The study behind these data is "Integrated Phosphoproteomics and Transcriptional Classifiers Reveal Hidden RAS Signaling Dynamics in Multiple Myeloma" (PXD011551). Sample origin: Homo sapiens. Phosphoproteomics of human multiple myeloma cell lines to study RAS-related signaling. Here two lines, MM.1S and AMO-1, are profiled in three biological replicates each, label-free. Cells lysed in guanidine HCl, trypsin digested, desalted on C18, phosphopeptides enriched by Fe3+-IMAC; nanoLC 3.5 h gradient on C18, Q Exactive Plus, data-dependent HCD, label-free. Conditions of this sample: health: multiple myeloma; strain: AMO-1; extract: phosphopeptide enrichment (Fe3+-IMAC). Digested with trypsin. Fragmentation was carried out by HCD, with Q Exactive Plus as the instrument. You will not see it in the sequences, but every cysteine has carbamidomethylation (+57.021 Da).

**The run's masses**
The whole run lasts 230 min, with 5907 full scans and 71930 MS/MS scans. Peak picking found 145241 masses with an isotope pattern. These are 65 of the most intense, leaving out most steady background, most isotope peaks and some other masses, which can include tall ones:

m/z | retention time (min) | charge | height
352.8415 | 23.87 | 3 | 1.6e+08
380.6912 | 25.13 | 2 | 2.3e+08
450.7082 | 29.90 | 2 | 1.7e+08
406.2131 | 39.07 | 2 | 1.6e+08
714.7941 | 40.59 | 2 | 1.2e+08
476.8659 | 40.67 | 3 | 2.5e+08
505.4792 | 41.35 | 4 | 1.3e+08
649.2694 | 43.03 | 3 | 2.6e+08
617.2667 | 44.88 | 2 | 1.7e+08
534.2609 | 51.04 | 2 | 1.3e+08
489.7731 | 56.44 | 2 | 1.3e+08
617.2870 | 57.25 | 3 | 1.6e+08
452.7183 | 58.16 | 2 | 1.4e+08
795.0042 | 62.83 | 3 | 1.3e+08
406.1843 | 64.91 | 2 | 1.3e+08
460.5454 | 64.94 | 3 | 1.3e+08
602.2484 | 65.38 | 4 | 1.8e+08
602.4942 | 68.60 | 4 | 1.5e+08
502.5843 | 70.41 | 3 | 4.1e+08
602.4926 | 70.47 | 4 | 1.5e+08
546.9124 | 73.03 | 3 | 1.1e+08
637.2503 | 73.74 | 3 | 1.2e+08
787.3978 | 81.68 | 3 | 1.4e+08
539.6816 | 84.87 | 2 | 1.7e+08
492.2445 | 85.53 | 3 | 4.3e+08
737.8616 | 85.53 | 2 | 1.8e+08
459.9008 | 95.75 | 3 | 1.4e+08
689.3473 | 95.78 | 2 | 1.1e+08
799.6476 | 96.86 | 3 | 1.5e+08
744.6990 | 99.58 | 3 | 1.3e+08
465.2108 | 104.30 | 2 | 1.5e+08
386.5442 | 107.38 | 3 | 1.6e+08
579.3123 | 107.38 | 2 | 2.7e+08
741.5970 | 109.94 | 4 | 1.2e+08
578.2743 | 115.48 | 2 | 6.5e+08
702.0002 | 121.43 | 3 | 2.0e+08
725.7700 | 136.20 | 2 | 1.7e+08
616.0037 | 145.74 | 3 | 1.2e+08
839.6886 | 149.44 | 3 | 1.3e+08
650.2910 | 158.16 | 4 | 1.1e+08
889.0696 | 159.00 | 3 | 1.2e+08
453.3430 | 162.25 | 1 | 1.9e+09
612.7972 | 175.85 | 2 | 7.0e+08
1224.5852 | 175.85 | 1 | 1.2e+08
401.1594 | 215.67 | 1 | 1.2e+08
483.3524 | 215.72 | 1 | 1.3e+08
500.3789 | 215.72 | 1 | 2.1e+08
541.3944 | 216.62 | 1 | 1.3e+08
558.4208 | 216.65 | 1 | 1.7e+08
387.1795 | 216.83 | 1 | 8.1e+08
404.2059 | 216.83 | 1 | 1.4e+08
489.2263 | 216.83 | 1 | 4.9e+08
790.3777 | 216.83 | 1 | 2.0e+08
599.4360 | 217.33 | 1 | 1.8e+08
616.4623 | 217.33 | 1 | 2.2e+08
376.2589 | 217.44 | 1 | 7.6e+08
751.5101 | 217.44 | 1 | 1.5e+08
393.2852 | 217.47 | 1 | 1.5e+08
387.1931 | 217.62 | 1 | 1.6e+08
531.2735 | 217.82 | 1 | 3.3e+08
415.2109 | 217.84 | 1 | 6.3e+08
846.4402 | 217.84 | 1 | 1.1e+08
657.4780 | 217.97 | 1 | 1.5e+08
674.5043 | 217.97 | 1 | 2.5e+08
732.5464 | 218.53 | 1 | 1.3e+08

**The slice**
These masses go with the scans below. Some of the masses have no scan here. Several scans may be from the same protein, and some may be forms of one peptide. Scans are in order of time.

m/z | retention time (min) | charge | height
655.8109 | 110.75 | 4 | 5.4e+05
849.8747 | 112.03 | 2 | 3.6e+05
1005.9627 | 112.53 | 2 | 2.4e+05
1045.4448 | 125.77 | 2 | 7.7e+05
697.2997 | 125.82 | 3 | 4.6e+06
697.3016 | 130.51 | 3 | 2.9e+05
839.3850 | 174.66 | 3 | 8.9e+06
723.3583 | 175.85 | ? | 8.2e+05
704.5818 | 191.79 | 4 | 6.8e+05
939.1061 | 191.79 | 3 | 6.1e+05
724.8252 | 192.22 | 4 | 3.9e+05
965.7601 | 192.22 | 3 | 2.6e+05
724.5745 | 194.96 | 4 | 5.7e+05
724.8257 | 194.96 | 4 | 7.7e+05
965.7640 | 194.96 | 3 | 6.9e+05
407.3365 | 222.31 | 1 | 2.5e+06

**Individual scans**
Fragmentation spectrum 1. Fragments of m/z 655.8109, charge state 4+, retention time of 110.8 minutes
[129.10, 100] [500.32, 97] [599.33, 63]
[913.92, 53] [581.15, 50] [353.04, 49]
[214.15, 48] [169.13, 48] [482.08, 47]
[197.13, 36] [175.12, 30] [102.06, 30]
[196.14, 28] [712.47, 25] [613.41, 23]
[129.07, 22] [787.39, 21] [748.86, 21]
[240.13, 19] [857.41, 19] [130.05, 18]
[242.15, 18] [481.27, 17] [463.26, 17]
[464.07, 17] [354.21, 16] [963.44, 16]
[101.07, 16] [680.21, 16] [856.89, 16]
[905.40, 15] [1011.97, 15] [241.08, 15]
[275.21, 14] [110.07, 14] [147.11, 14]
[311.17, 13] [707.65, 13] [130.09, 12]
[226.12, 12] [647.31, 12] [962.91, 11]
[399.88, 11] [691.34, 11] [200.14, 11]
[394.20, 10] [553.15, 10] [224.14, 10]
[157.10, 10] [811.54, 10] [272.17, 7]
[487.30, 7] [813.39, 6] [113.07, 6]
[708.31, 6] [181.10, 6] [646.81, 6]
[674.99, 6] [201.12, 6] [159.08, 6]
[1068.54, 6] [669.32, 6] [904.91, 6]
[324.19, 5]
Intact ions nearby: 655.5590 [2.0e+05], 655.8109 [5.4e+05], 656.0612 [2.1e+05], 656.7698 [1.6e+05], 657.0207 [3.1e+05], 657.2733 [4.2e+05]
Fragment annotation: {"y1": 175.12, "y4": 487.30, "y10++": 599.33, "y10+++": 399.88, "y16++": 962.91, "y18+++": 707.65, "b2": 242.15, "y13-H3PO4++": 748.86, "y15-H3PO4++": 856.89, "y16-H3PO4++": 913.92, "y18-H3PO4++": 1011.97, "b2-H2O": 224.14, "b3-NH3": 324.19, "b5-H2O": 481.27, "a1": 101.07, "a2": 214.15, "int. PVN": 311.17, "immonium E": 102.06, "immonium H": 110.07}
Proposed peptide: QIVGTPVNSEDS(+79.97)DTRQTSHLQAR via the M+1 peak
Estimated probability: 95%
Source protein: Deoxynucleotidyltransferase terminal-interacting protein 2 (DNTTIP2, Q5QJE6)

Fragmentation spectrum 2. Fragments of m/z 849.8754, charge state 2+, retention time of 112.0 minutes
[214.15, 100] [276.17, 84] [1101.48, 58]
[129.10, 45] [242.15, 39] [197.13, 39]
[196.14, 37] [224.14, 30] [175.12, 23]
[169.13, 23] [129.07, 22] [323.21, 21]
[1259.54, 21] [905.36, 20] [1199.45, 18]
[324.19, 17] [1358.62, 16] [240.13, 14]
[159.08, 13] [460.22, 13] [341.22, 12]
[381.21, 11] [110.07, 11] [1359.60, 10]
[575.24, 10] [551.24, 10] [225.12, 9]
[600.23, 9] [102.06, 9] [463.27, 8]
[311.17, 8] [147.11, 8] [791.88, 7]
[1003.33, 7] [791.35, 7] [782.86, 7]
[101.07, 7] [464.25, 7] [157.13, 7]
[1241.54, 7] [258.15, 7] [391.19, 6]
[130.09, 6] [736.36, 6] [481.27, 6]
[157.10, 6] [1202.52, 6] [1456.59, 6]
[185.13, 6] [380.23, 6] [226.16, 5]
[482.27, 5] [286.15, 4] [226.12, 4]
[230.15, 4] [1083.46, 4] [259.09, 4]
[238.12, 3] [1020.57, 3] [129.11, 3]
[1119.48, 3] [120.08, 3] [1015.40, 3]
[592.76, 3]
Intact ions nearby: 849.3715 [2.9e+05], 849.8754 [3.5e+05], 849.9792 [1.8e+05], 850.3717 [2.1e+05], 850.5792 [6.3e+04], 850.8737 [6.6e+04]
Fragment annotation: {"y1": 175.12, "y2": 276.17, "y3": 391.19, "y8": 1003.33, "y10": 1199.45, "y10++": 600.23, "y13": 1456.59, "b2": 242.15, "b3": 341.22, "y4-H3PO4": 460.22, "y5-H3PO4": 575.24, "y8-H3PO4": 905.36, "y10-H3PO4": 1101.48, "y10-H3PO4++": 551.24, "y11-H3PO4": 1202.52, "y12-H3PO4": 1259.54, "y13-H3PO4": 1358.62, "b2-H2O": 224.14, "b2-NH3": 225.12, "b3-H2O": 323.21, "b3-NH3": 324.19, "b4-H2O": 380.23, "b4-NH3": 381.21, "b5-H2O": 481.27, "b5-NH3": 482.27, "a1": 101.07, "a2": 214.15, "int. VG-CO": 129.10, "int. VG": 157.10, "int. GT": 159.08, "int. PV-CO": 169.13, "int. PV": 197.13, "int. VGT-H2O": 240.13, "int. VGT": 258.15, "int. PVN": 311.17, "immonium E": 102.06, "immonium R": 129.11}
Proposed peptide: QIVGTPVNSEDS(+79.97)DTR via the M+1 peak
Estimated probability: 99%
Source protein: Deoxynucleotidyltransferase terminal-interacting protein 2 (DNTTIP2, Q5QJE6)

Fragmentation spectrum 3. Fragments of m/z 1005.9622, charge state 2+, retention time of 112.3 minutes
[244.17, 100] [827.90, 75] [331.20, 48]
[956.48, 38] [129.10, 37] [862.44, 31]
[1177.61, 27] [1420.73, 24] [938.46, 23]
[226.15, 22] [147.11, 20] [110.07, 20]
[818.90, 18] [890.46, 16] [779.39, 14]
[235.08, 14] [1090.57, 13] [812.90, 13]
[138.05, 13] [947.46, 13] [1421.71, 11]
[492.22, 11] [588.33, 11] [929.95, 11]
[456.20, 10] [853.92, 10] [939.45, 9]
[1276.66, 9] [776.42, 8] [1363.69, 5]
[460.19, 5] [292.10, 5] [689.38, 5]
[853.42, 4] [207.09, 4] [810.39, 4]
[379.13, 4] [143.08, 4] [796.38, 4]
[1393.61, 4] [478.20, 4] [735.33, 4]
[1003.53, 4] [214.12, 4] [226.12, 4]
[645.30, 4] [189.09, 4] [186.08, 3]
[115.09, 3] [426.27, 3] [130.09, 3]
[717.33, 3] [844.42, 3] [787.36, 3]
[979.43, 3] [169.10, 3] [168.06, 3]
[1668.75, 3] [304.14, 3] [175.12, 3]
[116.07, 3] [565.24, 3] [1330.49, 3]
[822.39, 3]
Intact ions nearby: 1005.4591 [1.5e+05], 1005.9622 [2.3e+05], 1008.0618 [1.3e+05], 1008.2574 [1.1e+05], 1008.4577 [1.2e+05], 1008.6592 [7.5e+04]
Fragment annotation: {"y1": 147.11, "y2": 244.17, "y3": 331.20, "y6": 588.33, "y7": 689.38, "y8": 776.42, "y9": 890.46, "y10": 1003.53, "y11": 1090.57, "y12": 1177.61, "y13": 1276.66, "y14": 1363.69, "y15": 1420.73, "y16++": 779.39, "b2": 189.09, "y1-H2O": 129.10, "y1-NH3": 130.09, "y2-H2O": 226.15, "y4-H2O": 426.27, "y18-H3PO4++": 862.44, "b5-H3PO4": 492.22, "b8-H3PO4": 735.33, "precursor-H3PO4++": 956.48, "immonium H": 110.07}
Proposed peptide: STPS(+79.97)HGSVSSLNSTGSLSPK via the M+1 peak
Estimated probability: 90%
Runners-up: S(+79.97)TPSHGSVSSLNSTGSLSPK via the M+1 peak (prob. 5%)
Source protein: Epidermal growth factor receptor substrate 15-like 1 (EPS15L1, Q9UBC2)

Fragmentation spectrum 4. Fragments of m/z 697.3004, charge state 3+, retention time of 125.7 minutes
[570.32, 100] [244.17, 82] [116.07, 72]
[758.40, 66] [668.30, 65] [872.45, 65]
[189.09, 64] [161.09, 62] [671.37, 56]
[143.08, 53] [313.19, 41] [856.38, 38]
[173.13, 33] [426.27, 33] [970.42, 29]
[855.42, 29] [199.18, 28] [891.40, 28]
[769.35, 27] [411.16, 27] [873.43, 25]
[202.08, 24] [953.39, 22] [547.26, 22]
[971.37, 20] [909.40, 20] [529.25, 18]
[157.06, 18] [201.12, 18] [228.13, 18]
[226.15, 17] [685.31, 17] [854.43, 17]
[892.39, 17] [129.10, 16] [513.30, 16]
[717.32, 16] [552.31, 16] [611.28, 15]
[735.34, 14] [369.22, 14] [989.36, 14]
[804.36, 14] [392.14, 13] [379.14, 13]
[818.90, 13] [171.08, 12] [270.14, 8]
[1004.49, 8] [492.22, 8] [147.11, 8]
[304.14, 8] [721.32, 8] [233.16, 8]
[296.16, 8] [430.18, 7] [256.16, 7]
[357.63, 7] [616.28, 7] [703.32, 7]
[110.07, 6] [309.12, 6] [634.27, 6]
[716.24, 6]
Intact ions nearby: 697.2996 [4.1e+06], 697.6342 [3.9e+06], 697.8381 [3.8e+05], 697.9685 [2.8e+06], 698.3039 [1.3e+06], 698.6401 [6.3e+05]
Fragment annotation: {"y1": 147.11, "y2": 244.17, "y3": 411.16, "y5": 611.28, "y6": 668.30, "y7": 769.35, "y8": 856.38, "y9": 970.42, "b2": 189.09, "y1-H2O": 129.10, "y2-H2O": 226.15, "y3-H3PO4": 313.19, "y4-H3PO4": 426.27, "y5-H3PO4": 513.30, "y6-H3PO4": 570.32, "y7-H3PO4": 671.37, "y8-H3PO4": 758.40, "y9-H3PO4": 872.45, "y9-NH3": 953.39, "b2-H2O": 171.08, "b5-H2O": 492.22, "b7-H2O": 716.24, "b8-H3PO4": 735.34, "b10-H3PO4": 909.40, "b10-H2O": 989.36, "a2": 161.09, "int. SL-CO": 173.13, "int. SL": 201.12, "int. NS": 202.08, "int. LN": 228.13, "immonium H": 110.07}
Proposed peptide: STPSHGS(+79.97)VSSLNSTGSLS(+79.97)PK
Estimated probability: 60%
Runners-up: STPS(+79.97)HGSVSSLNSTGSLS(+79.97)PK (prob. 25%); STPSHGSVS(+79.97)SLNSTGSLS(+79.97)PK (prob. 10%)
Source protein: Epidermal growth factor receptor substrate 15-like 1 (EPS15L1, Q9UBC2)

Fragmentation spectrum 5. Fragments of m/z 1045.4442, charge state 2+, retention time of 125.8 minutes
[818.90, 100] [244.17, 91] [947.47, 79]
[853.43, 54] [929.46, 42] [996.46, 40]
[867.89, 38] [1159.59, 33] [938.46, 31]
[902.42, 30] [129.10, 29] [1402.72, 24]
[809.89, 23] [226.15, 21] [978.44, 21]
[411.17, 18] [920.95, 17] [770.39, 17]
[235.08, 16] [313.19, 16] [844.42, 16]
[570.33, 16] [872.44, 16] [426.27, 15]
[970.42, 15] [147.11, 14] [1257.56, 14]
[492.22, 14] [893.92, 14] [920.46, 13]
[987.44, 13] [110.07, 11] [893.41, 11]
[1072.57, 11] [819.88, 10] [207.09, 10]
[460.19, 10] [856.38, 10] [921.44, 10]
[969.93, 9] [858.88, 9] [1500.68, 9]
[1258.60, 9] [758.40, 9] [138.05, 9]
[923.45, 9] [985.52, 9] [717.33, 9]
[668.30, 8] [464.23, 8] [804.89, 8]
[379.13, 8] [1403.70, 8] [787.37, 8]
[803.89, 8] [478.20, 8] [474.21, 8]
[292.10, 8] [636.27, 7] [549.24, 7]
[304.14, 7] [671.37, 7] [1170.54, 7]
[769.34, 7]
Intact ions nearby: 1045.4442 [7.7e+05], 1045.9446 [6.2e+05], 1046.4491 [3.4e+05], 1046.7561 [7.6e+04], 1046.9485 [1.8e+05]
Fragment annotation: {"y1": 147.11, "y2": 244.17, "y3": 411.17, "y6": 668.30, "y7": 769.34, "y8": 856.38, "y9": 970.42, "y11": 1170.54, "y12": 1257.56, "y15": 1500.68, "y1-H2O": 129.10, "y2-H2O": 226.15, "y3-H3PO4": 313.19, "y4-H3PO4": 426.27, "y6-H3PO4": 570.33, "y7-H3PO4": 671.37, "y8-H3PO4": 758.40, "y9-H3PO4": 872.44, "y10-H3PO4": 985.52, "y11-H3PO4": 1072.57, "y12-H3PO4": 1159.59, "y15-H3PO4": 1402.72, "y16-H3PO4++": 770.39, "y18-H3PO4++": 902.42, "b5-H3PO4": 492.22, "b6-H3PO4": 549.24, "b7-H3PO4": 636.27, "precursor-H3PO4++": 996.46, "immonium H": 110.07}
Proposed peptide: STPS(+79.97)HGSVSSLNSTGSLS(+79.97)PK
Estimated probability: 70%
Runners-up: S(+79.97)TPSHGSVSSLNSTGSLS(+79.97)PK (prob. 25%); ST(+79.97)PSHGSVSSLNSTGSLS(+79.97)PK (prob. 5%)
Source protein: Epidermal growth factor receptor substrate 15-like 1 (EPS15L1, Q9UBC2)

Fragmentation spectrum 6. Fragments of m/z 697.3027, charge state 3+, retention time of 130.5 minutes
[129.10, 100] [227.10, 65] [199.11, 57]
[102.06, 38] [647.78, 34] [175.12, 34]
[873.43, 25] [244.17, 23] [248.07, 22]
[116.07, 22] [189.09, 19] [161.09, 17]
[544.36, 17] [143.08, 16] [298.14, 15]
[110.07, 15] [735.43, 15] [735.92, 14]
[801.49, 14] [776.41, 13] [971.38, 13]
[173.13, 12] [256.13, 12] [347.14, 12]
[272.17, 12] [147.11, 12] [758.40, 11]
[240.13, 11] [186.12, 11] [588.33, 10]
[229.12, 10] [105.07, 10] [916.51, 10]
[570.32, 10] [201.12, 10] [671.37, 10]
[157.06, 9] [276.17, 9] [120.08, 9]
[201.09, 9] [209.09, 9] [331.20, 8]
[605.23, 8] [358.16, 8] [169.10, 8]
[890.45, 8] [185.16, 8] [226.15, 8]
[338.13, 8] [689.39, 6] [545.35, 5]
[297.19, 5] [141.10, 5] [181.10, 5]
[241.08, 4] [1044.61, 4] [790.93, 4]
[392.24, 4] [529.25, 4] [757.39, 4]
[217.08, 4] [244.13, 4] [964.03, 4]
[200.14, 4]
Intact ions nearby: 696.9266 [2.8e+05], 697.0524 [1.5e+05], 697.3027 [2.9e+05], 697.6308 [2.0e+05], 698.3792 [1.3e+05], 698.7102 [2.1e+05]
Fragment annotation: {"y1": 147.11, "y2": 244.17, "y3": 331.20, "y6": 588.33, "y7": 689.39, "y8": 776.41, "y9": 890.45, "b2": 189.09, "y1-H2O": 129.10, "y2-H2O": 226.15, "y6-H2O": 570.32, "y7-H2O": 671.37, "y8-H2O": 758.40, "y9-NH3": 873.43, "a2": 161.09, "immonium H": 110.07}
Proposed peptide: STPSHGS(+79.97)VS(+79.97)SLNSTGSLSPK
Estimated probability: 20%
Runners-up: STPS(+79.97)HGS(+79.97)VSSLNSTGSLSPK (prob. 15%); STPS(+79.97)HGSVS(+79.97)SLNSTGSLSPK (prob. 15%); STPSHGSVS(+79.97)S(+79.97)LNSTGSLSPK (prob. 10%); anything else (prob. 40%)
Source protein: Epidermal growth factor receptor substrate 15-like 1 (EPS15L1, Q9UBC2), if the peptide is right

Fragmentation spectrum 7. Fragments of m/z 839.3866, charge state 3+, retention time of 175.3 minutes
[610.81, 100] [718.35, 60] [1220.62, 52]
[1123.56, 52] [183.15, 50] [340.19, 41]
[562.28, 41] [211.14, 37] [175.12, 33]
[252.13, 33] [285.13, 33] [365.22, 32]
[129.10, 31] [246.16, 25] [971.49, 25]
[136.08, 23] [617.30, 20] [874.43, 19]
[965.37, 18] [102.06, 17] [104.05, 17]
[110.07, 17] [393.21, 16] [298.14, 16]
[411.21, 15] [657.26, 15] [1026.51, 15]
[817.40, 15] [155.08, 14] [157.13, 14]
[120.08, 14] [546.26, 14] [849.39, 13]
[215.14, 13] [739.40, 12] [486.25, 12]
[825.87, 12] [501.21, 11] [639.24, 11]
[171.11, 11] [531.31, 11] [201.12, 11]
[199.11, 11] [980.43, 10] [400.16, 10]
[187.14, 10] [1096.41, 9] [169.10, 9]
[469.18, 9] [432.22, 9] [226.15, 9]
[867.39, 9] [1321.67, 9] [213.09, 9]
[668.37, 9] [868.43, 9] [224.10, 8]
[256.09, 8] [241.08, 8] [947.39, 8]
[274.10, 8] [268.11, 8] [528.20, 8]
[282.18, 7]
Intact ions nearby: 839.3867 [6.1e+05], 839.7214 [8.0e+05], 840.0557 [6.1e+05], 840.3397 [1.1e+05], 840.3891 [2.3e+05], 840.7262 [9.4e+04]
Fragment annotation: {"y1": 175.12, "y4": 531.31, "y5": 668.37, "y6": 739.40, "y9": 1026.51, "y10": 1123.56, "y10++": 562.28, "y11": 1220.62, "y11++": 610.81, "y12": 1321.67, "b2": 285.13, "b3": 400.16, "b4": 501.21, "b8": 965.37, "b9": 1096.41, "b6-H3PO4": 657.26, "b8-H3PO4": 867.39, "int. AV": 171.11, "int. PL-CO": 183.15, "int. TP": 199.11, "int. VT": 201.12, "int. PL": 211.14, "immonium E": 102.06, "immonium M": 104.05, "immonium H": 110.07, "immonium F": 120.08}
Proposed peptide: FHDTSS(+79.97)PLMVTPPSAEAHWAVR
Estimated probability: 65%
Runners-up: FHDTS(+79.97)SPLMVTPPSAEAHWAVR (prob. 30%)
Source protein: Epidermal growth factor receptor substrate 15-like 1 (EPS15L1, Q9UBC2)

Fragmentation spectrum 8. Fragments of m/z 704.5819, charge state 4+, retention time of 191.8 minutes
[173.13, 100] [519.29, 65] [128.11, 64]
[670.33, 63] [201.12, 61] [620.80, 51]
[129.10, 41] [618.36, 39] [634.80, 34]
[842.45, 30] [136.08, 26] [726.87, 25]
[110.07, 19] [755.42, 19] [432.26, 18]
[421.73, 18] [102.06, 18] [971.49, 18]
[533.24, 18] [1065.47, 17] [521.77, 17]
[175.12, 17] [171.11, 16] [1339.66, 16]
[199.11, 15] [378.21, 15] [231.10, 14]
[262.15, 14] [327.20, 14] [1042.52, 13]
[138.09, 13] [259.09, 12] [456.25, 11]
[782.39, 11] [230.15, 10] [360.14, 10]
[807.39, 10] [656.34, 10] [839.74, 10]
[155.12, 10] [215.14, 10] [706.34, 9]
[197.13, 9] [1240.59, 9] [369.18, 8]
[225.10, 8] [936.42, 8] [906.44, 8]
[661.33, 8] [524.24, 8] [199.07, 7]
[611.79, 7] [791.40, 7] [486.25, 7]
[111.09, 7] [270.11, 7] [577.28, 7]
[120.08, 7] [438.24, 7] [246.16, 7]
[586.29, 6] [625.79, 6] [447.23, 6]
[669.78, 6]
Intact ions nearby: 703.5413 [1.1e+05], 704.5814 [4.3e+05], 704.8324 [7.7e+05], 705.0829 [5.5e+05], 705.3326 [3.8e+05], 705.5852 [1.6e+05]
Fragment annotation: {"y1": 175.12, "y2": 262.15, "y4": 432.26, "y5": 519.29, "y6": 618.36, "y7": 755.42, "y7++": 378.21, "y8": 842.45, "y8++": 421.73, "y9": 971.49, "y9++": 486.25, "y10": 1042.52, "y10++": 521.77, "y11++": 586.29, "y12++": 669.78, "b2": 201.12, "y11-H2O++": 577.28, "y12-H3PO4": 1240.59, "y12-H3PO4++": 620.80, "y13-H3PO4": 1339.66, "y13-H3PO4++": 670.33, "y14-H3PO4++": 726.87, "y15-H3PO4++": 791.40, "a2": 173.13, "int. GI": 171.11, "int. TP": 199.11, "int. SH": 225.10, "int. TK": 230.15, "int. TE": 231.10, "int. EE": 259.09, "int. PTK": 327.20, "int. TEE": 360.14, "int. PTKE": 456.25, "int. PTKESY": 706.34, "immonium E": 102.06, "immonium H": 110.07, "immonium Y": 136.08}
Proposed peptide: VTPTKESYTEEIVS(+79.97)EAESHVSGISR
Estimated probability: 99%
Source protein: Deoxynucleotidyltransferase terminal-interacting protein 2 (DNTTIP2, Q5QJE6)

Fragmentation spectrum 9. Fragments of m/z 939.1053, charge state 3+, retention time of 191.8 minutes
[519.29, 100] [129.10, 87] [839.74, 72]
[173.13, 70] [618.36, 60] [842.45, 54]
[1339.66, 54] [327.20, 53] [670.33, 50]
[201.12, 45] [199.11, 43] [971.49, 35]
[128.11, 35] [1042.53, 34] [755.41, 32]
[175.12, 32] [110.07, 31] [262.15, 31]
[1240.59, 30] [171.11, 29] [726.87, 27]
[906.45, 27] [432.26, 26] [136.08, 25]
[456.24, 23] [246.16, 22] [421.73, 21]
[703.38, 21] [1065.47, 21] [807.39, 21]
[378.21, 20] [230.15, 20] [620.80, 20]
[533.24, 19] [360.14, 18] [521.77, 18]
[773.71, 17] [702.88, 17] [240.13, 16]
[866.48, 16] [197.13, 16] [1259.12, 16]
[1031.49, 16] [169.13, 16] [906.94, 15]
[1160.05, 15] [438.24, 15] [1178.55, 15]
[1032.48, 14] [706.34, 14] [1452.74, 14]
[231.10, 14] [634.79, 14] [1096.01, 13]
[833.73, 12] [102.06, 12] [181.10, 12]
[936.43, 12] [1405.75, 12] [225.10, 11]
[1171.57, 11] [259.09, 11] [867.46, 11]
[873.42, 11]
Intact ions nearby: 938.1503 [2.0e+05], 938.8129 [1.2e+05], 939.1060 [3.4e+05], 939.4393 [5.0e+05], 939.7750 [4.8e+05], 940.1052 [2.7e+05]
The same neutral mass as scan 8, at another charge and at about the same time. Recurring here: scan 8's y6, y7, y7++, y8, y8++, y9, y10 and y10++.
Fragment annotation: {"y1": 175.12, "y2": 262.15, "y4": 432.26, "y5": 519.29, "y6": 618.36, "y7": 755.41, "y7++": 378.21, "y8": 842.45, "y8++": 421.73, "y9": 971.49, "y10": 1042.53, "y10++": 521.77, "y11": 1171.57, "b2": 201.12, "b8": 906.45, "y12-H3PO4": 1240.59, "y12-H3PO4++": 620.80, "y13-H3PO4": 1339.66, "y13-H3PO4++": 670.33, "y14-H3PO4": 1452.74, "y14-H3PO4++": 726.87, "y19-H3PO4++": 1031.49, "y20-H3PO4++": 1096.01, "y21-H3PO4++": 1160.05, "a2": 173.13, "int. GI": 171.11, "int. TP-H2O": 181.10, "int. TP": 199.11, "int. SH": 225.10, "int. TK": 230.15, "int. TE": 231.10, "int. EE": 259.09, "int. PTK": 327.20, "int. TEE": 360.14, "int. PTKE": 456.24, "int. PTKESY": 706.34, "immonium E": 102.06, "immonium H": 110.07, "immonium Y": 136.08}
Proposed peptide: VTPTKESYTEEIVS(+79.97)EAESHVSGISR
Estimated probability: 99%
Source protein: Deoxynucleotidyltransferase terminal-interacting protein 2 (DNTTIP2, Q5QJE6)

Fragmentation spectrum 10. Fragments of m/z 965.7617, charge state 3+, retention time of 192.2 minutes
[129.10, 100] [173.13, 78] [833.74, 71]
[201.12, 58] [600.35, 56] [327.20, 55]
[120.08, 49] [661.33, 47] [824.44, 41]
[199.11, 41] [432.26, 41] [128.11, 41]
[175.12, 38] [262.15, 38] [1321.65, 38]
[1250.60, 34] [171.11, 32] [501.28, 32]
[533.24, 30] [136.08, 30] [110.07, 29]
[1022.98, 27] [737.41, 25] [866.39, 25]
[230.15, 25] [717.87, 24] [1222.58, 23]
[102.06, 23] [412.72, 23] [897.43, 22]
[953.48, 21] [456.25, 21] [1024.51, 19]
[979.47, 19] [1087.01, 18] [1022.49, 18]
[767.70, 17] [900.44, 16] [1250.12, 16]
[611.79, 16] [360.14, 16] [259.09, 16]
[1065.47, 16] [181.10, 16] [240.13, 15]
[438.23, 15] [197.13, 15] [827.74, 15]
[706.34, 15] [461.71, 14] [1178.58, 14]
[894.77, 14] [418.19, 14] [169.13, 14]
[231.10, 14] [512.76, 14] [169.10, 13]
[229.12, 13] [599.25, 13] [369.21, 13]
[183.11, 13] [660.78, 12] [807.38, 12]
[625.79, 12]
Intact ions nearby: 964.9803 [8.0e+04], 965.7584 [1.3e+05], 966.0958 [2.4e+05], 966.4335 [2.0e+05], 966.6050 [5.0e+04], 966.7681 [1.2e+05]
Relative to scan 8, this peptide measures about 79.96 Da heavier. Recurring here: that scan's b2, y1, y2 and y4. Shifted by that mass, divided by the ion's charge: that scan's y5 to 599.25, y7++ to 418.19, y8++ to 461.71.
Fragment annotation: {"y1": 175.12, "y2": 262.15, "y4": 432.26, "y5": 599.25, "y7++": 418.19, "y8++": 461.71, "b2": 201.12, "y5-H3PO4": 501.28, "y6-H3PO4": 600.35, "y7-H3PO4": 737.41, "y7-H3PO4++": 369.21, "y8-H3PO4": 824.44, "y8-H3PO4++": 412.72, "y9-H3PO4": 953.48, "y10-H3PO4": 1024.51, "y10-H3PO4++": 512.76, "y12-H3PO4++": 660.78, "b2-H2O": 183.11, "a2": 173.13, "int. PTK": 327.20, "int. TEE": 360.14, "int. PTKE": 456.25, "int. PTKESY": 706.34, "immonium E": 102.06, "immonium H": 110.07, "immonium Y": 136.08}
Proposed peptide: VTPTKESYTEEIVS(+79.97)EAESHVS(+79.97)GISR
Estimated probability: 85%
Runners-up: anything else (prob. 15%)
Source protein: Deoxynucleotidyltransferase terminal-interacting protein 2 (DNTTIP2, Q5QJE6)

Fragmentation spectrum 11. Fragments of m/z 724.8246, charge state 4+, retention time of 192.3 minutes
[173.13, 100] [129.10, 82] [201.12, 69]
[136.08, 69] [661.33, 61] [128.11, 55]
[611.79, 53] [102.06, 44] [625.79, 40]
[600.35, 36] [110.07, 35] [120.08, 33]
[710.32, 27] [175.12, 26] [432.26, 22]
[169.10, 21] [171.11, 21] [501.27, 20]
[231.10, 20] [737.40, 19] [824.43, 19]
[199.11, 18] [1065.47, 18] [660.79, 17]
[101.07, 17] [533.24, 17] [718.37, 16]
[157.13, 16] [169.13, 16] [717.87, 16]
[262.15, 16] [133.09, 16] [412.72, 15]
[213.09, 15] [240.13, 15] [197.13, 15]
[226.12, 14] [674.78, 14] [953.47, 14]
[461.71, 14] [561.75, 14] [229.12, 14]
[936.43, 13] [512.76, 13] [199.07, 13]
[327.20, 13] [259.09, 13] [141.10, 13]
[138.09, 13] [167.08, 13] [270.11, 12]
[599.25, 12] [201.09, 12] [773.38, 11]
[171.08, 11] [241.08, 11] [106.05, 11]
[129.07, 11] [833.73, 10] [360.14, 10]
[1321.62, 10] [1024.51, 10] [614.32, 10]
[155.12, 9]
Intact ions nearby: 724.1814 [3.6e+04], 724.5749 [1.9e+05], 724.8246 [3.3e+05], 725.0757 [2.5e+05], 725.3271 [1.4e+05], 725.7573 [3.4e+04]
Fragment annotation: {"y1": 175.12, "y2": 262.15, "y4": 432.26, "y5": 599.25, "y8++": 461.71, "y10++": 561.75, "b2": 201.12, "y5-H3PO4": 501.27, "y6-H3PO4": 600.35, "y7-H3PO4": 737.40, "y8-H3PO4": 824.43, "y8-H3PO4++": 412.72, "y10-H3PO4": 1024.51, "y10-H3PO4++": 512.76, "y12-H3PO4++": 660.79, "y13-H3PO4++": 710.32, "a2": 173.13, "int. PTK": 327.20, "int. TEE": 360.14, "immonium E": 102.06, "immonium H": 110.07, "immonium Y": 136.08}
Proposed peptide: VTPTKESYTEEIVS(+79.97)EAESHVS(+79.97)GISR via the M+1 peak
Estimated probability: 95%
Source protein: Deoxynucleotidyltransferase terminal-interacting protein 2 (DNTTIP2, Q5QJE6)

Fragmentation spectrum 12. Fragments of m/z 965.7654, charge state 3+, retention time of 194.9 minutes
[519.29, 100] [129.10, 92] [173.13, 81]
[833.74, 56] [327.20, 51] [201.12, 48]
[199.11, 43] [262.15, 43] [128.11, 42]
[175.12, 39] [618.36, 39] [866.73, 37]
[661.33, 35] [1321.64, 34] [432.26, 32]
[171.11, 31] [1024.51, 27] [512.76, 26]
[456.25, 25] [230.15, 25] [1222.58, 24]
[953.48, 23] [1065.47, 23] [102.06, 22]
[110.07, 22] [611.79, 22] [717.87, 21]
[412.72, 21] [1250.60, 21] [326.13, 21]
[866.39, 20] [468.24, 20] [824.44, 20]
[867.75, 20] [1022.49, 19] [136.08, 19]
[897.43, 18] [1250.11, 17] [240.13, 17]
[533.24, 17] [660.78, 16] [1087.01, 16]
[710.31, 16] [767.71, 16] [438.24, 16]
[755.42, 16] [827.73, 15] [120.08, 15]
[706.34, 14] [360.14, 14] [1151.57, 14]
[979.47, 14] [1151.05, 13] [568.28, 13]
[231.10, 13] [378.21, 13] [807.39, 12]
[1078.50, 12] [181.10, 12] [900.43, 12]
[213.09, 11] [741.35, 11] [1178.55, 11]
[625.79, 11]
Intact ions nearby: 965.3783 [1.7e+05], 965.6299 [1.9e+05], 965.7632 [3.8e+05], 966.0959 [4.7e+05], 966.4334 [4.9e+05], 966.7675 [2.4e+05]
The same precursor as scan 10, but 3 min later. A modification may sit on another residue here, which would move the fragments between the two sites. The peaks in common include that scan's b2, y1, y2 and y4.
Fragment annotation: {"y1": 175.12, "y2": 262.15, "y4": 432.26, "y5": 519.29, "y6": 618.36, "y7": 755.42, "y7++": 378.21, "b2": 201.12, "y8-H3PO4": 824.44, "y8-H3PO4++": 412.72, "y9-H3PO4": 953.48, "y10-H3PO4": 1024.51, "y10-H3PO4++": 512.76, "y12-H3PO4++": 660.78, "y13-H3PO4++": 710.31, "a2": 173.13, "int. PTK": 327.20, "int. TEE": 360.14, "int. PTKE": 456.25, "int. PTKESY": 706.34, "immonium E": 102.06, "immonium H": 110.07, "immonium Y": 136.08}
Proposed peptide: VTPTKESYTEEIVS(+79.97)EAES(+79.97)HVSGISR
Estimated probability: 98%
Source protein: Deoxynucleotidyltransferase terminal-interacting protein 2 (DNTTIP2, Q5QJE6)

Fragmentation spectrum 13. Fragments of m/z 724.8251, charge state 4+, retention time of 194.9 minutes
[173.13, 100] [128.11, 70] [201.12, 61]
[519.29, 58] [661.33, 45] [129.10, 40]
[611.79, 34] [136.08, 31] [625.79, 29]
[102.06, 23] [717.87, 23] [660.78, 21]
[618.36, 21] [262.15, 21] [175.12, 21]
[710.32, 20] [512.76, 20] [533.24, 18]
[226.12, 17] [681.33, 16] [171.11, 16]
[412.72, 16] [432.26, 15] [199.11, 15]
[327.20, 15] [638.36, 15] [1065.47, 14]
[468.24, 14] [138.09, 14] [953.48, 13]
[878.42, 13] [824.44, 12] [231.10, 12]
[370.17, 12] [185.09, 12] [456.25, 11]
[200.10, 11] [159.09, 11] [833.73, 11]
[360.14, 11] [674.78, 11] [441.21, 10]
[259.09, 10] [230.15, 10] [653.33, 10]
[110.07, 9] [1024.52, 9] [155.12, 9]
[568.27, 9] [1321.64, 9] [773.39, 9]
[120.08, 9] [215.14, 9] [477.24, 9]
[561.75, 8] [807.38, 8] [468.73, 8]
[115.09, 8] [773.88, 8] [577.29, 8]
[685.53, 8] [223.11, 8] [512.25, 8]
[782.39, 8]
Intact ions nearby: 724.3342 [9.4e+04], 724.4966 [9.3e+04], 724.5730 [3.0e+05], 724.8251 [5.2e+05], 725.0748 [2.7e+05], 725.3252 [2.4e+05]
Fragment annotation: {"y1": 175.12, "y2": 262.15, "y4": 432.26, "y5": 519.29, "y6": 618.36, "y10++": 561.75, "b2": 201.12, "y8-H3PO4": 824.44, "y8-H3PO4++": 412.72, "y9-H3PO4": 953.48, "y9-H3PO4++": 477.24, "y10-H3PO4": 1024.52, "y10-H3PO4++": 512.76, "y11-H3PO4++": 577.29, "y12-H3PO4++": 660.78, "y13-H3PO4++": 710.32, "b12-NH3++": 681.33, "b14-H3PO4++": 773.88, "a2": 173.13, "int. GI": 171.11, "int. TP": 199.11, "int. TK": 230.15, "int. TE": 231.10, "int. EE": 259.09, "int. PTK": 327.20, "int. TEE": 360.14, "int. PTKE": 456.25, "immonium E": 102.06, "immonium H": 110.07, "immonium Y": 136.08}
Proposed peptide: VTPTKESYTEEIVS(+79.97)EAES(+79.97)HVSGISR via the M+1 peak
Estimated probability: 98%
Source protein: Deoxynucleotidyltransferase terminal-interacting protein 2 (DNTTIP2, Q5QJE6)

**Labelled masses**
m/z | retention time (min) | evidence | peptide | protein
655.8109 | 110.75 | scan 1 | QIVGTPVNSEDS(+79.97)DTRQTSHLQAR via the M+1 peak | DNTTIP2
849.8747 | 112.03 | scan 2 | QIVGTPVNSEDS(+79.97)DTR via the M+1 peak | DNTTIP2
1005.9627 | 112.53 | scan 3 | STPS(+79.97)HGSVSSLNSTGSLSPK via the M+1 peak (site uncertain) | EPS15L1
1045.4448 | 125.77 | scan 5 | STPS(+79.97)HGSVSSLNSTGSLS(+79.97)PK (site uncertain) | EPS15L1
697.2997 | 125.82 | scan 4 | STPSHGS(+79.97)VSSLNSTGSLS(+79.97)PK (site uncertain) | EPS15L1
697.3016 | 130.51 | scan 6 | STPSHGS(+79.97)VS(+79.97)SLNSTGSLSPK (only a guess) | EPS15L1, if the peptide is right
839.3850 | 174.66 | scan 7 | FHDTSS(+79.97)PLMVTPPSAEAHWAVR (site uncertain) | EPS15L1
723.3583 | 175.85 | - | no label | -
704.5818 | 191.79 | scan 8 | VTPTKESYTEEIVS(+79.97)EAESHVSGISR | DNTTIP2
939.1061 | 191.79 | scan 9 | VTPTKESYTEEIVS(+79.97)EAESHVSGISR | DNTTIP2
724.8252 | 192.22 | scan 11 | VTPTKESYTEEIVS(+79.97)EAESHVS(+79.97)GISR via the M+1 peak | DNTTIP2
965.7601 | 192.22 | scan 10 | VTPTKESYTEEIVS(+79.97)EAESHVS(+79.97)GISR | DNTTIP2
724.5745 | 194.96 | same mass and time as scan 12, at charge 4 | VTPTKESYTEEIVS(+79.97)EAES(+79.97)HVSGISR | DNTTIP2
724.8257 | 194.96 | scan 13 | VTPTKESYTEEIVS(+79.97)EAES(+79.97)HVSGISR via the M+1 peak | DNTTIP2
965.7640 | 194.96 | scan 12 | VTPTKESYTEEIVS(+79.97)EAES(+79.97)HVSGISR | DNTTIP2
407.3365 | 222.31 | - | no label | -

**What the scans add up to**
- Scans 1, 2, 8, 9, 10, 11, 12 and 13: 3 peptides of Deoxynucleotidyltransferase terminal-interacting protein 2 (DNTTIP2, Q5QJE6). These scans cover residues 128-152 and 228-250 of its 756 residues.
- Scans 3, 4, 5 and 7: 2 peptides of Epidermal growth factor receptor substrate 15-like 1 (EPS15L1, Q9UBC2). These scans cover residues 103-124 and 238-257 of its 864 residues. Scan 6 may belong here too.